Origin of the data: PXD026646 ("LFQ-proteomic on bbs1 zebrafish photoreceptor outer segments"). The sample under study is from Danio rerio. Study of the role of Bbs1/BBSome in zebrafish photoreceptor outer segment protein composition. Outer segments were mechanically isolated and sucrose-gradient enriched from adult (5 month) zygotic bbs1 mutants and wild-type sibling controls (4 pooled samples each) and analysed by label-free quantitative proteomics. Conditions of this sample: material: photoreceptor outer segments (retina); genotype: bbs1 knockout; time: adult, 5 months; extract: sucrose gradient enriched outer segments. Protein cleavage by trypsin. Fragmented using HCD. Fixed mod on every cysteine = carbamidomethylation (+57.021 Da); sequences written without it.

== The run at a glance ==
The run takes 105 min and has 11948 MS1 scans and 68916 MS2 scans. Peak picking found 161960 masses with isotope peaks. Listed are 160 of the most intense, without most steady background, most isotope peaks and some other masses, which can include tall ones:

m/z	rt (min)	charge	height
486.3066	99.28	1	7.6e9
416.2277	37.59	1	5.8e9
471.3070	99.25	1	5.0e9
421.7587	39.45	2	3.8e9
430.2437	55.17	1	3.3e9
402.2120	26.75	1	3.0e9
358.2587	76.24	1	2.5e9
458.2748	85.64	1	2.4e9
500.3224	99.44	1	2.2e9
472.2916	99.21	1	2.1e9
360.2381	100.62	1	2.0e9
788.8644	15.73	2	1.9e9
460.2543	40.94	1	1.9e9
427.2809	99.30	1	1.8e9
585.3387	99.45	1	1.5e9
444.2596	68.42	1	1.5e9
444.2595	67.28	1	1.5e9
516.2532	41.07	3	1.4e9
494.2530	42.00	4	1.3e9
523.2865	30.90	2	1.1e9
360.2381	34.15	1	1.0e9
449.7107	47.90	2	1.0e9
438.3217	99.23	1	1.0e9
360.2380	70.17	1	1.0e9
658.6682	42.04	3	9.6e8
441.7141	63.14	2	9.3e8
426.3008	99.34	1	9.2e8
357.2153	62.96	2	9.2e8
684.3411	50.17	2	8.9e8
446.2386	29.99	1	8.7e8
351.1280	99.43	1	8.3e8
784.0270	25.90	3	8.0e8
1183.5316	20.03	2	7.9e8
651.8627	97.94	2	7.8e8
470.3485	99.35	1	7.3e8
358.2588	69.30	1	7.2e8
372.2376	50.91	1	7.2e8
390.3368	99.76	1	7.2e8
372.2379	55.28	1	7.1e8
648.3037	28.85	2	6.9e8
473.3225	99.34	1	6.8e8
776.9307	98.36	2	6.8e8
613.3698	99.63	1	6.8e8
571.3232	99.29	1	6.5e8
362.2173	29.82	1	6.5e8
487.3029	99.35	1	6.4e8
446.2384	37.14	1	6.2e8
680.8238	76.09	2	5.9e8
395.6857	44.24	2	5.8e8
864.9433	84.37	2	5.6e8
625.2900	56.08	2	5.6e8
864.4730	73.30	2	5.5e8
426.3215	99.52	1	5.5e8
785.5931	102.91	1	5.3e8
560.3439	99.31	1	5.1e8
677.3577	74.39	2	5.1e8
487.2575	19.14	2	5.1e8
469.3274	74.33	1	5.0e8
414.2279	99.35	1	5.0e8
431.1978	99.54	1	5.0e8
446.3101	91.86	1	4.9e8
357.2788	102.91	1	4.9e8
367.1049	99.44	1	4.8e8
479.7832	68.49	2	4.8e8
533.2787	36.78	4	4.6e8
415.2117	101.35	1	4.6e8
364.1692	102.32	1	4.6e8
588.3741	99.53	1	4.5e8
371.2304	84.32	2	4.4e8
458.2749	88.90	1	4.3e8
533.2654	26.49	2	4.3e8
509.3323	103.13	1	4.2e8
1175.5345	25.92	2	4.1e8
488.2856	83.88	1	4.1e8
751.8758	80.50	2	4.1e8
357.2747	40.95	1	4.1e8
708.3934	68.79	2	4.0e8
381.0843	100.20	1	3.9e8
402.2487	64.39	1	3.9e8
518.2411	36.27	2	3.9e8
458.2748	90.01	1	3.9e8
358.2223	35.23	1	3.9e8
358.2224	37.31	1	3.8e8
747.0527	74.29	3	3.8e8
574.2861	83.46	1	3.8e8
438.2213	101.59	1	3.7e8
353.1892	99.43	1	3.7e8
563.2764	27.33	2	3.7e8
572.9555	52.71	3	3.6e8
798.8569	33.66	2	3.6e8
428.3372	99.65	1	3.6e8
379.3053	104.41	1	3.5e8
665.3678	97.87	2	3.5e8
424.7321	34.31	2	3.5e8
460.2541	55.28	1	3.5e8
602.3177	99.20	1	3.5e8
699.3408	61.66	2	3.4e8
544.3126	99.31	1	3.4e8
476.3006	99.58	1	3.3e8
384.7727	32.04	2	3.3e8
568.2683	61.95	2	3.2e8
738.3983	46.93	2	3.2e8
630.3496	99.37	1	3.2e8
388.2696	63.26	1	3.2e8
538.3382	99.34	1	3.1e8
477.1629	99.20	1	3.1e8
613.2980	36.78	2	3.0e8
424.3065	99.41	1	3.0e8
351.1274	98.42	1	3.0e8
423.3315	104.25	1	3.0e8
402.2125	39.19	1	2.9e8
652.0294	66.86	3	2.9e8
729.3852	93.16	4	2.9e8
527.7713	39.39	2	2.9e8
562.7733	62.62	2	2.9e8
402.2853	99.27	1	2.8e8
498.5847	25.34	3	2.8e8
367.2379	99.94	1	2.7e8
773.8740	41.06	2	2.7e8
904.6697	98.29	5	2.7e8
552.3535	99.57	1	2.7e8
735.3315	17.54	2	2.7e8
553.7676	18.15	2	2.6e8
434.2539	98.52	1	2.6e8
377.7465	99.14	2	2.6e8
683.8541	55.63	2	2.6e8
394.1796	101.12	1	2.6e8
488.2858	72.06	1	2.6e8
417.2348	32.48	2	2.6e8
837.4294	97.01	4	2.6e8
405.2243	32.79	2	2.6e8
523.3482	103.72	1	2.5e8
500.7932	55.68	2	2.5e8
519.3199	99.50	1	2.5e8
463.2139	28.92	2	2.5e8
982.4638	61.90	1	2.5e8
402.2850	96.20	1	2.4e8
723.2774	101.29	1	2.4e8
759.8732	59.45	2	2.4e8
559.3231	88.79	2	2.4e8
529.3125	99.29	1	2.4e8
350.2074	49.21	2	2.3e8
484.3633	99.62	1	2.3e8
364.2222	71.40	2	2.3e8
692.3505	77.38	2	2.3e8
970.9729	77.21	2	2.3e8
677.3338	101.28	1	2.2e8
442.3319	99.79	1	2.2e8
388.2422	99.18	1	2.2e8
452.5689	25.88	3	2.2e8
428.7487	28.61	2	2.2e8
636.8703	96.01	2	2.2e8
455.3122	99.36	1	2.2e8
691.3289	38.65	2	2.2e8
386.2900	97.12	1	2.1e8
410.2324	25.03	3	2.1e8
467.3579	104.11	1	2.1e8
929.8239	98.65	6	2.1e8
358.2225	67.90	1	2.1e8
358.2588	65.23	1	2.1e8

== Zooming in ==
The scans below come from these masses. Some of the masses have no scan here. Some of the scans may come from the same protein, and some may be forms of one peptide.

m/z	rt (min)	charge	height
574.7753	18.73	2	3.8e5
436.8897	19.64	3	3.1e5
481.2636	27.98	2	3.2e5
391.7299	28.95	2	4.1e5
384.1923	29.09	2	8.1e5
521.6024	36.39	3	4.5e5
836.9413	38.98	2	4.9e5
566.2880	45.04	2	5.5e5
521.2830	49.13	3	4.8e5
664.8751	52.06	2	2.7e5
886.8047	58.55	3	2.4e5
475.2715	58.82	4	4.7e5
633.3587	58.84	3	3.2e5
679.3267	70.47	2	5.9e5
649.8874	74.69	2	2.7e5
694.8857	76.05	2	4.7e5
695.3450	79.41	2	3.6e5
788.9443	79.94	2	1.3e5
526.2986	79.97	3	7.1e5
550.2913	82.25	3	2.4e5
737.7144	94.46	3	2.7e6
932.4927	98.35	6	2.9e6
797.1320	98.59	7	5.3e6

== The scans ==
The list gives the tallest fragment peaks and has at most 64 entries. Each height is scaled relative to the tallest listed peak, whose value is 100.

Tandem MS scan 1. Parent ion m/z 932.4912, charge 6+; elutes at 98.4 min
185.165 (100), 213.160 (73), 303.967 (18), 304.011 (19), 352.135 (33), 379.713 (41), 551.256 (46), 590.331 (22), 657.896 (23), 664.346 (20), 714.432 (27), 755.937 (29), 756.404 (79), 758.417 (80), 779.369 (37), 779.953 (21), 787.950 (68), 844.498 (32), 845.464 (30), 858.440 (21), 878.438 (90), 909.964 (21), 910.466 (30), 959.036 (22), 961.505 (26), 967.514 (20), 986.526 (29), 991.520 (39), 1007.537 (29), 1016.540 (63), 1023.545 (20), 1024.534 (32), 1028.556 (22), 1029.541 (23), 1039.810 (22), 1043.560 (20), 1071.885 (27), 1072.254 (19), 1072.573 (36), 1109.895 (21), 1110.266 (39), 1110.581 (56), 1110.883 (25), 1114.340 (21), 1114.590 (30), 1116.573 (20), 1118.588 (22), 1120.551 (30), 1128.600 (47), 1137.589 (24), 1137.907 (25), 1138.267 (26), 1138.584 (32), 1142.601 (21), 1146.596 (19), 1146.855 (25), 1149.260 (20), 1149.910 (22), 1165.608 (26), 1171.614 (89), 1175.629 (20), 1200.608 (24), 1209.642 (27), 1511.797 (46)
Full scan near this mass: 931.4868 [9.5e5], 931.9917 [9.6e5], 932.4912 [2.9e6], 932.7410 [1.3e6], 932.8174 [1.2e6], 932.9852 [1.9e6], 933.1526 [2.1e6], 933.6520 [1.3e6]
Peak identities: none
Hits: none found

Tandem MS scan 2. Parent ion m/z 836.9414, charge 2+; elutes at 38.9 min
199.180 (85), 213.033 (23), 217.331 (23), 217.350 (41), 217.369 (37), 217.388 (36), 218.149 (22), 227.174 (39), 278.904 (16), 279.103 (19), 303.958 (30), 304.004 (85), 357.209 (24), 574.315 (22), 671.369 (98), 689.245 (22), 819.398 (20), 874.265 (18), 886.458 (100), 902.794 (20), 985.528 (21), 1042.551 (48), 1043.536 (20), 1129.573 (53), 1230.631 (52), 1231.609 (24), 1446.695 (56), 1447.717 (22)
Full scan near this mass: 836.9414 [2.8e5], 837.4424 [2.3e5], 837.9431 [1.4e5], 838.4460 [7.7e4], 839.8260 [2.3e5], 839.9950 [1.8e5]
Peak identities:
218.149,y2 +AK
574.315,y5 +EQV
671.369,y6 +P
886.458,y8 +SQ
985.528,y9 +V
1042.551,y10 +G
1129.573,y11 +S
1230.631,y12 +T
1446.695,y14 +SE
227.174,b2 +LI
199.180,a2
Hits: {"LISETSGVSQPEQVAK": 0.99}
From: 3-dehydrosphinganine reductase (kdsr, F1QWW8)

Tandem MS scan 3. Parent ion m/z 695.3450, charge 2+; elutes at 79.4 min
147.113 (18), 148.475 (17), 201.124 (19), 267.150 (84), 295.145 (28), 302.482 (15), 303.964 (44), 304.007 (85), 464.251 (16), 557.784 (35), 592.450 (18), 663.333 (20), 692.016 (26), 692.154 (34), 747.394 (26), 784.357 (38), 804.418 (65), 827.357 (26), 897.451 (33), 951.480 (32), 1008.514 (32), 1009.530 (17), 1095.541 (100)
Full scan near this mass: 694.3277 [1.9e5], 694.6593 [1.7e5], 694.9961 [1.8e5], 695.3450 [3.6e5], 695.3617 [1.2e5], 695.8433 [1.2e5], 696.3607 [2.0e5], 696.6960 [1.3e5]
Peak identities:
747.394,y7
804.418,y8 +G
951.480,y9 +F
1008.514,y10 +G
1095.541,y11 +S
295.145,b2 +FF
267.150,a2
Hits: {"FFSGFGGLTETAR": 0.90}
From: Protein piccolo (pclob, A0A8M3AJG6)

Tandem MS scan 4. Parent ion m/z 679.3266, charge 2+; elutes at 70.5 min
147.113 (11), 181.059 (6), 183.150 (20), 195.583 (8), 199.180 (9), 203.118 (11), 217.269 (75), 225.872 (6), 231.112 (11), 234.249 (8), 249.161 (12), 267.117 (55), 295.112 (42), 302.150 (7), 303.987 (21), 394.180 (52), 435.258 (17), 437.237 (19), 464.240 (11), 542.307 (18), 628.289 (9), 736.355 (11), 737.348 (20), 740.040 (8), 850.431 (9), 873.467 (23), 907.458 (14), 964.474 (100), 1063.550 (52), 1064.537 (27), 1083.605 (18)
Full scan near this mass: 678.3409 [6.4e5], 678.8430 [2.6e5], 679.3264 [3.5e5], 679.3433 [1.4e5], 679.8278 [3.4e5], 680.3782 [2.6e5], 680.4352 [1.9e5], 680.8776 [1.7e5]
Peak identities:
147.113,y1 +K
464.240,y4 +DTT
737.348,y6 +SW
850.431,y7 +L
907.458,y8 +G
964.474,y9 +G
1063.550,y10 +V
295.112,b2 +M[Oxidation]F
394.180,b3 +V
231.112,b2-64
267.117,a2
Hits: {"M[Oxidation]FVGGLSWDTTK": 0.99}
From: Heterogeneous nuclear ribonucleoprotein D0 (hnrnpd, A4QP67)

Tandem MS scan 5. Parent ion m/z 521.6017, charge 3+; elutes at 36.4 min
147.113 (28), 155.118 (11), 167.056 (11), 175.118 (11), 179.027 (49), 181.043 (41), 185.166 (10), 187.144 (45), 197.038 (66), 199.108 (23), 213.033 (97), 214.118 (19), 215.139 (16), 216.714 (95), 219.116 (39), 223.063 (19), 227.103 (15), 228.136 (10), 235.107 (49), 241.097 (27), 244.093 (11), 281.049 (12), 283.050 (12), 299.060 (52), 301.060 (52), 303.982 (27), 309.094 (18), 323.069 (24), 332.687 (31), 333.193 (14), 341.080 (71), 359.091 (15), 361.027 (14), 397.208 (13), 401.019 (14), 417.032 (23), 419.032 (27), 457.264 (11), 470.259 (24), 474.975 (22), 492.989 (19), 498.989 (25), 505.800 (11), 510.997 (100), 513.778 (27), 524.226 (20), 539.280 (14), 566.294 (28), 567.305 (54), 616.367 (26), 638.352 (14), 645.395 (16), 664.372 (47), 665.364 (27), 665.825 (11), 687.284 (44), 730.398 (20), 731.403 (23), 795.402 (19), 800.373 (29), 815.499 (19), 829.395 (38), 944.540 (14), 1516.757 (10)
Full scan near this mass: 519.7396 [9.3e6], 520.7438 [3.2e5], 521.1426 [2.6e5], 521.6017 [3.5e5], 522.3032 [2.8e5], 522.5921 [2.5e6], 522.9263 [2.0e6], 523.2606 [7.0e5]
Peak identities:
147.113,y1 +K
470.259,y4 +PPE
567.305,y5 +P
664.372,y6 +P
332.687,y6^2+
524.226,b5
687.284,b6 +Y
800.373,b7 +I
Hits: {"HSQNGYIVPPPPEK": 0.98}
From: Sorting nexin-1 (snx1a, B3DKJ3)
Probably mixed in: PEAVVAASGIK (2+, m/z 521.30): b2 227.103, b4 397.208, b7 638.352, y7 645.395, y9 815.499, y10 944.540

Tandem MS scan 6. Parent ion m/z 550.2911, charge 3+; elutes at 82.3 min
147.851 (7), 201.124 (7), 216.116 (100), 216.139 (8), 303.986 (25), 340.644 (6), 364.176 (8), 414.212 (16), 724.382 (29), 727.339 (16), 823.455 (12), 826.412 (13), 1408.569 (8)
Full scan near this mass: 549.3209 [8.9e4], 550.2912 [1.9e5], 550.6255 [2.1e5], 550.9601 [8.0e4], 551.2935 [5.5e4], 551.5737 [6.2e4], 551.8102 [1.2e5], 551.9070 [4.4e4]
Peak identities:
724.382,y6
823.455,y7 +V
414.212,b3 +IHY
727.339,b6 +PTD
364.176,b6^2+
826.412,b7 +V
Hits: {"IHYPTDVVDLTTFK": 0.90}
From: Protein piccolo (pclob, A0A8M3AJG6)

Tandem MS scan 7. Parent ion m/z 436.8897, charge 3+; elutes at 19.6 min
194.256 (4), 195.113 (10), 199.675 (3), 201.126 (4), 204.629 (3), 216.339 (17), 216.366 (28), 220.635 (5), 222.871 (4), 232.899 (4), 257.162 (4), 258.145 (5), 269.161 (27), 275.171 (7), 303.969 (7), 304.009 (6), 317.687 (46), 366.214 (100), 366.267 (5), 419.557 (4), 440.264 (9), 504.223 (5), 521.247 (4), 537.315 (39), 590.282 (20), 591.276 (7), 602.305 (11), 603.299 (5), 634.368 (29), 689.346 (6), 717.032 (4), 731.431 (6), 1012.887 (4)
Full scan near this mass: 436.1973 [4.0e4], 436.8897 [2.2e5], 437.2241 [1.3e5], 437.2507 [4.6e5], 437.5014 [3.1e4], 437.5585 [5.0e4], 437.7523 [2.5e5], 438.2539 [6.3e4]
Peak identities:
275.171,y2 +QK
590.282,y5 +AED
689.346,y6 +V
521.247,b5
257.162,y2-18
258.145,y2-17
504.223,b5-17
602.305,b6-18
603.299,b6-17
Hits: {"QHTPGVVAEDQK": 0.90}
From: Protein piccolo (pclob, A0A8M3AJG6)

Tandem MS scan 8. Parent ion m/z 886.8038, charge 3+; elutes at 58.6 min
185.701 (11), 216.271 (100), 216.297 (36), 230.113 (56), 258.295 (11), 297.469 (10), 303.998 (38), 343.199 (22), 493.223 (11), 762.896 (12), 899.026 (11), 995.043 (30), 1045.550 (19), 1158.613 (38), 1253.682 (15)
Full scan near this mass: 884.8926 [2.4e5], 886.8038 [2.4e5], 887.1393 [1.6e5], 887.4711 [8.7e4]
Peak identities:
1253.682,y11
995.043,y19^2+
1045.550,y20^2+ +T
1158.613,y22^2+ +PE
230.113,b2 +TQ
343.199,b3 +L
Hits: {"TQLPETPAPTQVAAPQPELKPSTEK": 0.60}
From: Protein piccolo (pclob, A0A8M3AJG6), if the peptide is right

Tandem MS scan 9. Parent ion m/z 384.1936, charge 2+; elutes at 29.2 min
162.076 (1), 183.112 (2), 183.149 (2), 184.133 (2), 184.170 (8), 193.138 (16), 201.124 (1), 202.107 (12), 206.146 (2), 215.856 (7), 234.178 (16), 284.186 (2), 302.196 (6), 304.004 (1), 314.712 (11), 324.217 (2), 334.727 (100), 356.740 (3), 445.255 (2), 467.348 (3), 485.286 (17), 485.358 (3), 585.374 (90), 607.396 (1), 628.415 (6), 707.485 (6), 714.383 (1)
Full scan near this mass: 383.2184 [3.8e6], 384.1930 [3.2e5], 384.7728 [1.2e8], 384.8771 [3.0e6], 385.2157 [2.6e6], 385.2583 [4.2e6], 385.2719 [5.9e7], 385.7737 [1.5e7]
Peak identities: none
Hits: no confident match

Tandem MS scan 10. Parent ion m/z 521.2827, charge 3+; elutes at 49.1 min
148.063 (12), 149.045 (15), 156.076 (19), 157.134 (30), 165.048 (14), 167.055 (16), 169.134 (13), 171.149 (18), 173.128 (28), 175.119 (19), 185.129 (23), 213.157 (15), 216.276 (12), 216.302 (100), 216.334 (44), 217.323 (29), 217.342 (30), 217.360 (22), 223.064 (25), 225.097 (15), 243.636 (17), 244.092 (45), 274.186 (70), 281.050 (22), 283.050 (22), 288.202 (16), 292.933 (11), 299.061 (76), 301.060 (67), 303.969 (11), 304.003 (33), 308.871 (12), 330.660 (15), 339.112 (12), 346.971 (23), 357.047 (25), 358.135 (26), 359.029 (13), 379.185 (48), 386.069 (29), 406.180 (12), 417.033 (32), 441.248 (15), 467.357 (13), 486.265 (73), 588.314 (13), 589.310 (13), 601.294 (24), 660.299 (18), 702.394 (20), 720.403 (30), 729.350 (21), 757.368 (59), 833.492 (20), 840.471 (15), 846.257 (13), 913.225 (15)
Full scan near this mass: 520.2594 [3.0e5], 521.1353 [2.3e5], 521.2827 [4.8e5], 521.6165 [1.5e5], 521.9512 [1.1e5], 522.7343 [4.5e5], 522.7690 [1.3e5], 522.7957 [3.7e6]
Peak identities:
175.119,y1 +R
274.186,y2 +V
486.265,y4 +PD
243.636,y4^2+
601.294,y5 +D
729.350,y6 +Q
720.403,b7
833.492,b8 +L
589.310,b6-18
702.394,b7-18
171.149,a2
Hits: {"VVSHPSLLQDPDVR": 0.90}
From: Sorting nexin-1 (snx1a, B3DKJ3)

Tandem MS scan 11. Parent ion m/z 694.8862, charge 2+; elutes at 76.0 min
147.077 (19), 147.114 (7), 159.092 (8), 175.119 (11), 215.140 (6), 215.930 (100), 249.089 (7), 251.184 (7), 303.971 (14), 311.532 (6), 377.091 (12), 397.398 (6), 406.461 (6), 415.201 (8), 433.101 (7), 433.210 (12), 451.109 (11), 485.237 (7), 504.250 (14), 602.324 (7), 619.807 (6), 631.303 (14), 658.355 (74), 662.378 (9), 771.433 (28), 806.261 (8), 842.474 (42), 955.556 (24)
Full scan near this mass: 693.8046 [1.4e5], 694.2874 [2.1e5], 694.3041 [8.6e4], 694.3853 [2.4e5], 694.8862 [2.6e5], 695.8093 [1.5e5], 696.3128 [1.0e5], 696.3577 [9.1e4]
Peak identities:
175.119,y1 +R
658.355,y6
771.433,y7 +L
842.474,y8 +A
955.556,y9 +L
602.324,y11^2+ +TM[Oxidation]
433.210,b4
415.201,b4-18
249.089,int. TM[Oxidation]
Hits: {"LATM[Oxidation]LALPSDLAR via the M+1 peak": 0.99}
From: [Pyruvate dehydrogenase [acetyl-transferring]]-phosphatase 2, mitochondrial (pdp2, A0A8M1P8M8)

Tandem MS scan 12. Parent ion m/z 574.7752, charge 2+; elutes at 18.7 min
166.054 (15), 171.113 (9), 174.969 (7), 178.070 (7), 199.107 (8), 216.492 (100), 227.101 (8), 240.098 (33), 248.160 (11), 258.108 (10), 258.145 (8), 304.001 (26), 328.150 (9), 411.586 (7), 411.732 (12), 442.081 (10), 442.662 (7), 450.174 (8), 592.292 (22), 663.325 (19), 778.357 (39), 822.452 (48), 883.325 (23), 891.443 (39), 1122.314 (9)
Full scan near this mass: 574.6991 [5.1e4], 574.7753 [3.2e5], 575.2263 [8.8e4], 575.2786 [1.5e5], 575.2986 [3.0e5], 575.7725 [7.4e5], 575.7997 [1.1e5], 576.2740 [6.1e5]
Peak identities:
248.160,y2 +TK
592.292,y5 +SQE
663.325,y6 +A
778.357,y7 +D
891.443,y8 +L
258.108,b2 +EQ
240.098,b2-18
Hits: {"EQLDASQETK": 0.99}
From: Protein piccolo (pclob, A0A8M3AJG6)

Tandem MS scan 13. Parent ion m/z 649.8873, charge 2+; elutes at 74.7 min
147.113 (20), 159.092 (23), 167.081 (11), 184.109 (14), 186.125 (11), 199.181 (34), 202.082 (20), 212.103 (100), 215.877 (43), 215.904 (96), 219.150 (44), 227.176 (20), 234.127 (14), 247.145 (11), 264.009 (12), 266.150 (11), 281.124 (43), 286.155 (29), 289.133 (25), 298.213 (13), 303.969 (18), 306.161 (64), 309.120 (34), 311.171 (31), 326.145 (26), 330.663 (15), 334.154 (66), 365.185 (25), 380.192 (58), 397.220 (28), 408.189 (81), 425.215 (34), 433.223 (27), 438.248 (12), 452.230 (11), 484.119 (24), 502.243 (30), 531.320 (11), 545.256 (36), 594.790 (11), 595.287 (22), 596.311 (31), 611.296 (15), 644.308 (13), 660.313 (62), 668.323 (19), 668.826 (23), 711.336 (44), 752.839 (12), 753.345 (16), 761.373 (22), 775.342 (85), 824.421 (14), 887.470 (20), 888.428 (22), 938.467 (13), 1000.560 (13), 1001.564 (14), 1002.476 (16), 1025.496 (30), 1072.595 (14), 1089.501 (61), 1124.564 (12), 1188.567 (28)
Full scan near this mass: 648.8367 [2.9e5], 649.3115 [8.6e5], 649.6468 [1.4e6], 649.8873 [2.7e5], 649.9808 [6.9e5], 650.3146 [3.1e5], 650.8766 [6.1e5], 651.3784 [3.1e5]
Peak identities:
147.113,y1 +K
1001.564,y9
1072.595,y10 +A
227.176,b2 +LL
298.213,b3 +A
199.181,a2
Hits: {"LLAEALNQVSLK": 0.90}
From: Protein kinase C delta type (prkcdb, A0A8M9QDJ7)
Probably mixed in: GGPNVWFVSNIDGTHM[Oxidation]AK (3+, m/z 649.31): b3 212.103, b4 326.145, y3 365.185, b5 425.215, y4 502.243, b6 611.296, y6 660.313, y7 775.342, y8 888.428, y10 1089.501, y11 1188.567

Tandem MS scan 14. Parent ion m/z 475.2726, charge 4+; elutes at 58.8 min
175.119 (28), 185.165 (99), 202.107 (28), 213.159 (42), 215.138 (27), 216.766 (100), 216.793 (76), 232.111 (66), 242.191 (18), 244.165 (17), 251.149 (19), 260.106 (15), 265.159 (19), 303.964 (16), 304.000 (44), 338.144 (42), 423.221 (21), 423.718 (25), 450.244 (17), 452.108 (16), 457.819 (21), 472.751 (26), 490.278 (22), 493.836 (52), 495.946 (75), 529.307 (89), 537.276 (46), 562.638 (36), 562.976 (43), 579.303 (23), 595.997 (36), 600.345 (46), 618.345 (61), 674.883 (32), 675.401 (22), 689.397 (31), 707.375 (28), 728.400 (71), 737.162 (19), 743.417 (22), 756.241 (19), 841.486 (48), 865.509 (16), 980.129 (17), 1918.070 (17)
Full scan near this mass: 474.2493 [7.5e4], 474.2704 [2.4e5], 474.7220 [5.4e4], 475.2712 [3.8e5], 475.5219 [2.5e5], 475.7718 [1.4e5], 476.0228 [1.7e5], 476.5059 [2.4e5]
Peak identities:
175.119,y1 +R
529.307,y5
265.159,y5^2+
600.345,y6 +A
728.400,y7 +Q
841.486,y8 +L
618.345,y12^2+
674.883,y13^2+ +L
743.417,y14^2+ +H
495.946,y14^3+
562.638,y16^3+ +AE
213.159,b2 +LV
185.165,a2
215.138,int. LT
251.149,int. HL
338.144,int. AEH
450.244,int. HLQA
562.976,y16^3+ M+1
Hits: {"LVAEHLTGVHLQAPVSAR": 0.99}
From: [Pyruvate dehydrogenase [acetyl-transferring]]-phosphatase 2, mitochondrial (pdp2, A0A8M1P8M8)

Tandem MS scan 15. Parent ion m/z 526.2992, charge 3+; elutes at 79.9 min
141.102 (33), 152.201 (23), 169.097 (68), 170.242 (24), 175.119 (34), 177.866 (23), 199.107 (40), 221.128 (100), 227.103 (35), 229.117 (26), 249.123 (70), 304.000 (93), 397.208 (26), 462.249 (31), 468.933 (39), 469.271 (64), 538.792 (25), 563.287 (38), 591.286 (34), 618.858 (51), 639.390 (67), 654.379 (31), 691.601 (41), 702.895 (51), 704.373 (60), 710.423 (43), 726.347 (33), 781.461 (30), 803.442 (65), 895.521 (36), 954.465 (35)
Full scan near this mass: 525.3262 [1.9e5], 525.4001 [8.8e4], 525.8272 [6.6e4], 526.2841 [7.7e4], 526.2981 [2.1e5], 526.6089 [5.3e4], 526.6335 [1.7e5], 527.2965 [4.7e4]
Peak identities:
175.119,y1 +R
639.390,y5
710.423,y6 +A
781.461,y7 +A
895.521,y8 +N
618.858,y11^2+ +LDL
654.379,y12^2+ +A
702.895,y13^2+ +P
468.933,y13^3+
397.208,int. PALD
469.271,y13^3+ M+1
Hits: {"ATPALDLNAATHLIR": 0.99}
From: [Pyruvate dehydrogenase [acetyl-transferring]]-phosphatase 2, mitochondrial (pdp2, A0A8M1P8M8)

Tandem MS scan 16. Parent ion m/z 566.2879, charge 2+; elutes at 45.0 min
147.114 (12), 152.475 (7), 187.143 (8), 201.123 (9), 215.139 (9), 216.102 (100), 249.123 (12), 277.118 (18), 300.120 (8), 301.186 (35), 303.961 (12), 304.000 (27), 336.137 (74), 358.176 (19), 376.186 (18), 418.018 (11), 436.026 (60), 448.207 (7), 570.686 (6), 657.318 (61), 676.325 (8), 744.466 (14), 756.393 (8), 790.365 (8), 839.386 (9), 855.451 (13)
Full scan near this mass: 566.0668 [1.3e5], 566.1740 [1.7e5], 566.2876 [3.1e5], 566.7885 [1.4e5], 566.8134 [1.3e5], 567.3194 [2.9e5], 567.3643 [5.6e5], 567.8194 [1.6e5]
Peak identities:
147.114,y1 +K
301.186,y3 +PG
657.318,y7
756.393,y8 +V
855.451,y9 +V
277.118,b2 +EF
376.186,b3 +V
358.176,b3-18
249.123,a2
Hits: {"EFVVPSGDPGK": 0.99}
From: Aspartate--tRNA ligase, mitochondrial (dars2, E9QFP3)

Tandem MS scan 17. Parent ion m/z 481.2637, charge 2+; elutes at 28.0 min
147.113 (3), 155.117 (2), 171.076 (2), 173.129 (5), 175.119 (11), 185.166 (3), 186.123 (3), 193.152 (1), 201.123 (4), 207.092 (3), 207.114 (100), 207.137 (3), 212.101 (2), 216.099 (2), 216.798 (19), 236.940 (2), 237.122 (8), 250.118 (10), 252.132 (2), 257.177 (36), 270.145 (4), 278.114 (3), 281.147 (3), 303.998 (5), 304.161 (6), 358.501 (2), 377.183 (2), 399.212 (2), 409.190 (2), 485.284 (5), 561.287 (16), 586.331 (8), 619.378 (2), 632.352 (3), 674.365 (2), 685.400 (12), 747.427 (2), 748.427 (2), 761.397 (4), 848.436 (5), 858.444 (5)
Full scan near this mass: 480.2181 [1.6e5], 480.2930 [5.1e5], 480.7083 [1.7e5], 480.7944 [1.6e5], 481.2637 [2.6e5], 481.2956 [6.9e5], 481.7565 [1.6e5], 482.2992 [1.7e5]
Peak identities:
147.113,y1 +K
561.287,y5
281.147,y5^2+
674.365,y6 +I
761.397,y7 +S
848.436,y8 +S
201.123,b2 +LS
270.145,b3-18
173.129,a2
Hits: {"LSSIPTSEK": 0.90}
From: Protein piccolo (pclob, A0A8M3AJG6)

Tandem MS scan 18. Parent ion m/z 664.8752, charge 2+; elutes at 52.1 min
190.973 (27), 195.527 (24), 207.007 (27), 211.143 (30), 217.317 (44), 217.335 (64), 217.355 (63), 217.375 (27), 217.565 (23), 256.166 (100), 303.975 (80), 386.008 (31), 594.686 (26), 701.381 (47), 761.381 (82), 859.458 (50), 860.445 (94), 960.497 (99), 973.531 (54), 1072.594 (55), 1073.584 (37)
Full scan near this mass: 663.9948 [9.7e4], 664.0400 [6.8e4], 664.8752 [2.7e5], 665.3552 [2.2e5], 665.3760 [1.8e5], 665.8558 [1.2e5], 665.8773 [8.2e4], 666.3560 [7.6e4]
Peak identities:
701.381,y6
859.458,y8 +GT
960.497,y9 +T
1073.584,y10 +L
256.166,b3 +AAL
Hits: {"AALLTGTPESIQK": 0.90}
From: Protein piccolo (pclob, A0A8M3AJG6)

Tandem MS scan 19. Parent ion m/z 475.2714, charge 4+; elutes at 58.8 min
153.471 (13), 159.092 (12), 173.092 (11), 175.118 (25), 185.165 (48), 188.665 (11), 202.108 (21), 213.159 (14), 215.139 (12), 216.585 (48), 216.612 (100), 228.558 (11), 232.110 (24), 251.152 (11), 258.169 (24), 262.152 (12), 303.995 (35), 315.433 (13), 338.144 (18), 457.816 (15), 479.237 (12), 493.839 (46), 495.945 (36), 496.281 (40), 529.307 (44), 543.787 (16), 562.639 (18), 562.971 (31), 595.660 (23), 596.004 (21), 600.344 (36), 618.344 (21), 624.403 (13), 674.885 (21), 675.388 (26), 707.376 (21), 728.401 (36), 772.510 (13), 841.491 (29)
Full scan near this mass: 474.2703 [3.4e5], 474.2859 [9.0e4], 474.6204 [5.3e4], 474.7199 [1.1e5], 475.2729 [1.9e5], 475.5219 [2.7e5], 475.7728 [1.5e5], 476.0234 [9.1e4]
The same precursor as scan 14 and at about the same time. Recurring here: that scan's y5, y6, y7, y8, y12^2+, y13^2+, y14^3+ and y16^3+.
Peak identities:
175.118,y1 +R
529.307,y5
600.344,y6 +A
728.401,y7 +Q
841.491,y8 +L
618.344,y12^2+
674.885,y13^2+ +L
495.945,y14^3+ +H
562.639,y16^3+ +AE
595.660,y17^3+ +V
213.159,b2 +LV
185.165,a2
338.144,int. AEH
496.281,y14^3+ M+1
562.971,y16^3+ M+1
675.388,y13^2+ M+1
Hits: {"LVAEHLTGVHLQAPVSAR": 0.99}
From: [Pyruvate dehydrogenase [acetyl-transferring]]-phosphatase 2, mitochondrial (pdp2, A0A8M1P8M8)

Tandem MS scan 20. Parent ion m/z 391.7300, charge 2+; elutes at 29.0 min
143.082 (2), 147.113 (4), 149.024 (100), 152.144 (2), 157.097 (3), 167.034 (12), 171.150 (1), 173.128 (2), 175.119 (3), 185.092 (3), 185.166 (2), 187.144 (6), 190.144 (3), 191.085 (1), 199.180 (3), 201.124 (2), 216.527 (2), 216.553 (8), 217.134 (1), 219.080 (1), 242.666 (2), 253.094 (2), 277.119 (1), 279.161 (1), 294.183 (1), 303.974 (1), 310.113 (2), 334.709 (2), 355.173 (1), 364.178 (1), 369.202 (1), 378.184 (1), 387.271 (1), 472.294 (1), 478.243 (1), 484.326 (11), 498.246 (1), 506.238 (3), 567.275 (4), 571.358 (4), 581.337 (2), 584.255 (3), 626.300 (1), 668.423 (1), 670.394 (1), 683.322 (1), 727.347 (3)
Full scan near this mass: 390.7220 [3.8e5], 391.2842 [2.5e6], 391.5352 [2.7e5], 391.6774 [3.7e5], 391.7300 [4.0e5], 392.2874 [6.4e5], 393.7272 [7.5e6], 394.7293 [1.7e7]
Peak identities:
175.119,y1 +R
387.271,y3 +VL
484.326,y4 +P
242.666,y4^2+
571.358,y5 +S
334.709,y6^2+ +P
Hits: {"GGPSPVLR": 0.85}
From: [Pyruvate dehydrogenase [acetyl-transferring]]-phosphatase 2, mitochondrial (pdp2, A0A8M1P8M8)

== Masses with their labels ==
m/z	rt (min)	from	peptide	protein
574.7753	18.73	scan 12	EQLDASQETK	pclob
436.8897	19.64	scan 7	QHTPGVVAEDQK	pclob
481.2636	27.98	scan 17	LSSIPTSEK	pclob
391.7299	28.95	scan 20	GGPSPVLR	pdp2
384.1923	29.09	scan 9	unlabelled	-
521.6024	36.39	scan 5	HSQNGYIVPPPPEK	snx1a
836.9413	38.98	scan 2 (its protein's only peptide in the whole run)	LISETSGVSQPEQVAK	kdsr (rests on one peptide)
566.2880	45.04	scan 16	EFVVPSGDPGK	dars2
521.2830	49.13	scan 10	VVSHPSLLQDPDVR	snx1a
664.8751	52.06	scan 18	AALLTGTPESIQK	pclob
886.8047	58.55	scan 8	TQLPETPAPTQVAAPQPELKPSTEK (uncertain)	pclob, if the peptide is right
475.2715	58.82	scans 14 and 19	LVAEHLTGVHLQAPVSAR	pdp2
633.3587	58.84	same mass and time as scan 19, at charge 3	LVAEHLTGVHLQAPVSAR	pdp2
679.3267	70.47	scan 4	M[Oxidation]FVGGLSWDTTK	hnrnpd
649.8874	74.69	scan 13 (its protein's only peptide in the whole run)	LLAEALNQVSLK	prkcdb (rests on one peptide)
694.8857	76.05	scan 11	LATM[Oxidation]LALPSDLAR via the M+1 peak	pdp2
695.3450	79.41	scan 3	FFSGFGGLTETAR	pclob
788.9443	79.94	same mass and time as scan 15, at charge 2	ATPALDLNAATHLIR	pdp2
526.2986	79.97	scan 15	ATPALDLNAATHLIR	pdp2
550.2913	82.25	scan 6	IHYPTDVVDLTTFK	pclob
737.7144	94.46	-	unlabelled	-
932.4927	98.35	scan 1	unlabelled	-
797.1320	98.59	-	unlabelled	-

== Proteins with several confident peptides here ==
- Scans 3, 6, 7, 12, 17 and 18: 6 peptides of Protein piccolo (pclob, A0A8M3AJG6). These scans cover residues 2010-2022, 2393-2404, 3935-3947, 5061-5069, 5449-5458 and 7047-7060 of its 9355 residues. Scan 8 may belong here too.
- Scans 5 and 10: 2 peptides of Sorting nexin-1 (snx1a, B3DKJ3). These scans cover residues 341-354 and 389-402 of its 662 residues.
- Scans 11, 14, 15, 19 and 20: 4 peptides of [Pyruvate dehydrogenase [acetyl-transferring]]-phosphatase 2, mitochondrial (pdp2, A0A8M1P8M8). These scans cover residues 101-108, 428-445, 463-477 and 493-505 of its 530 residues.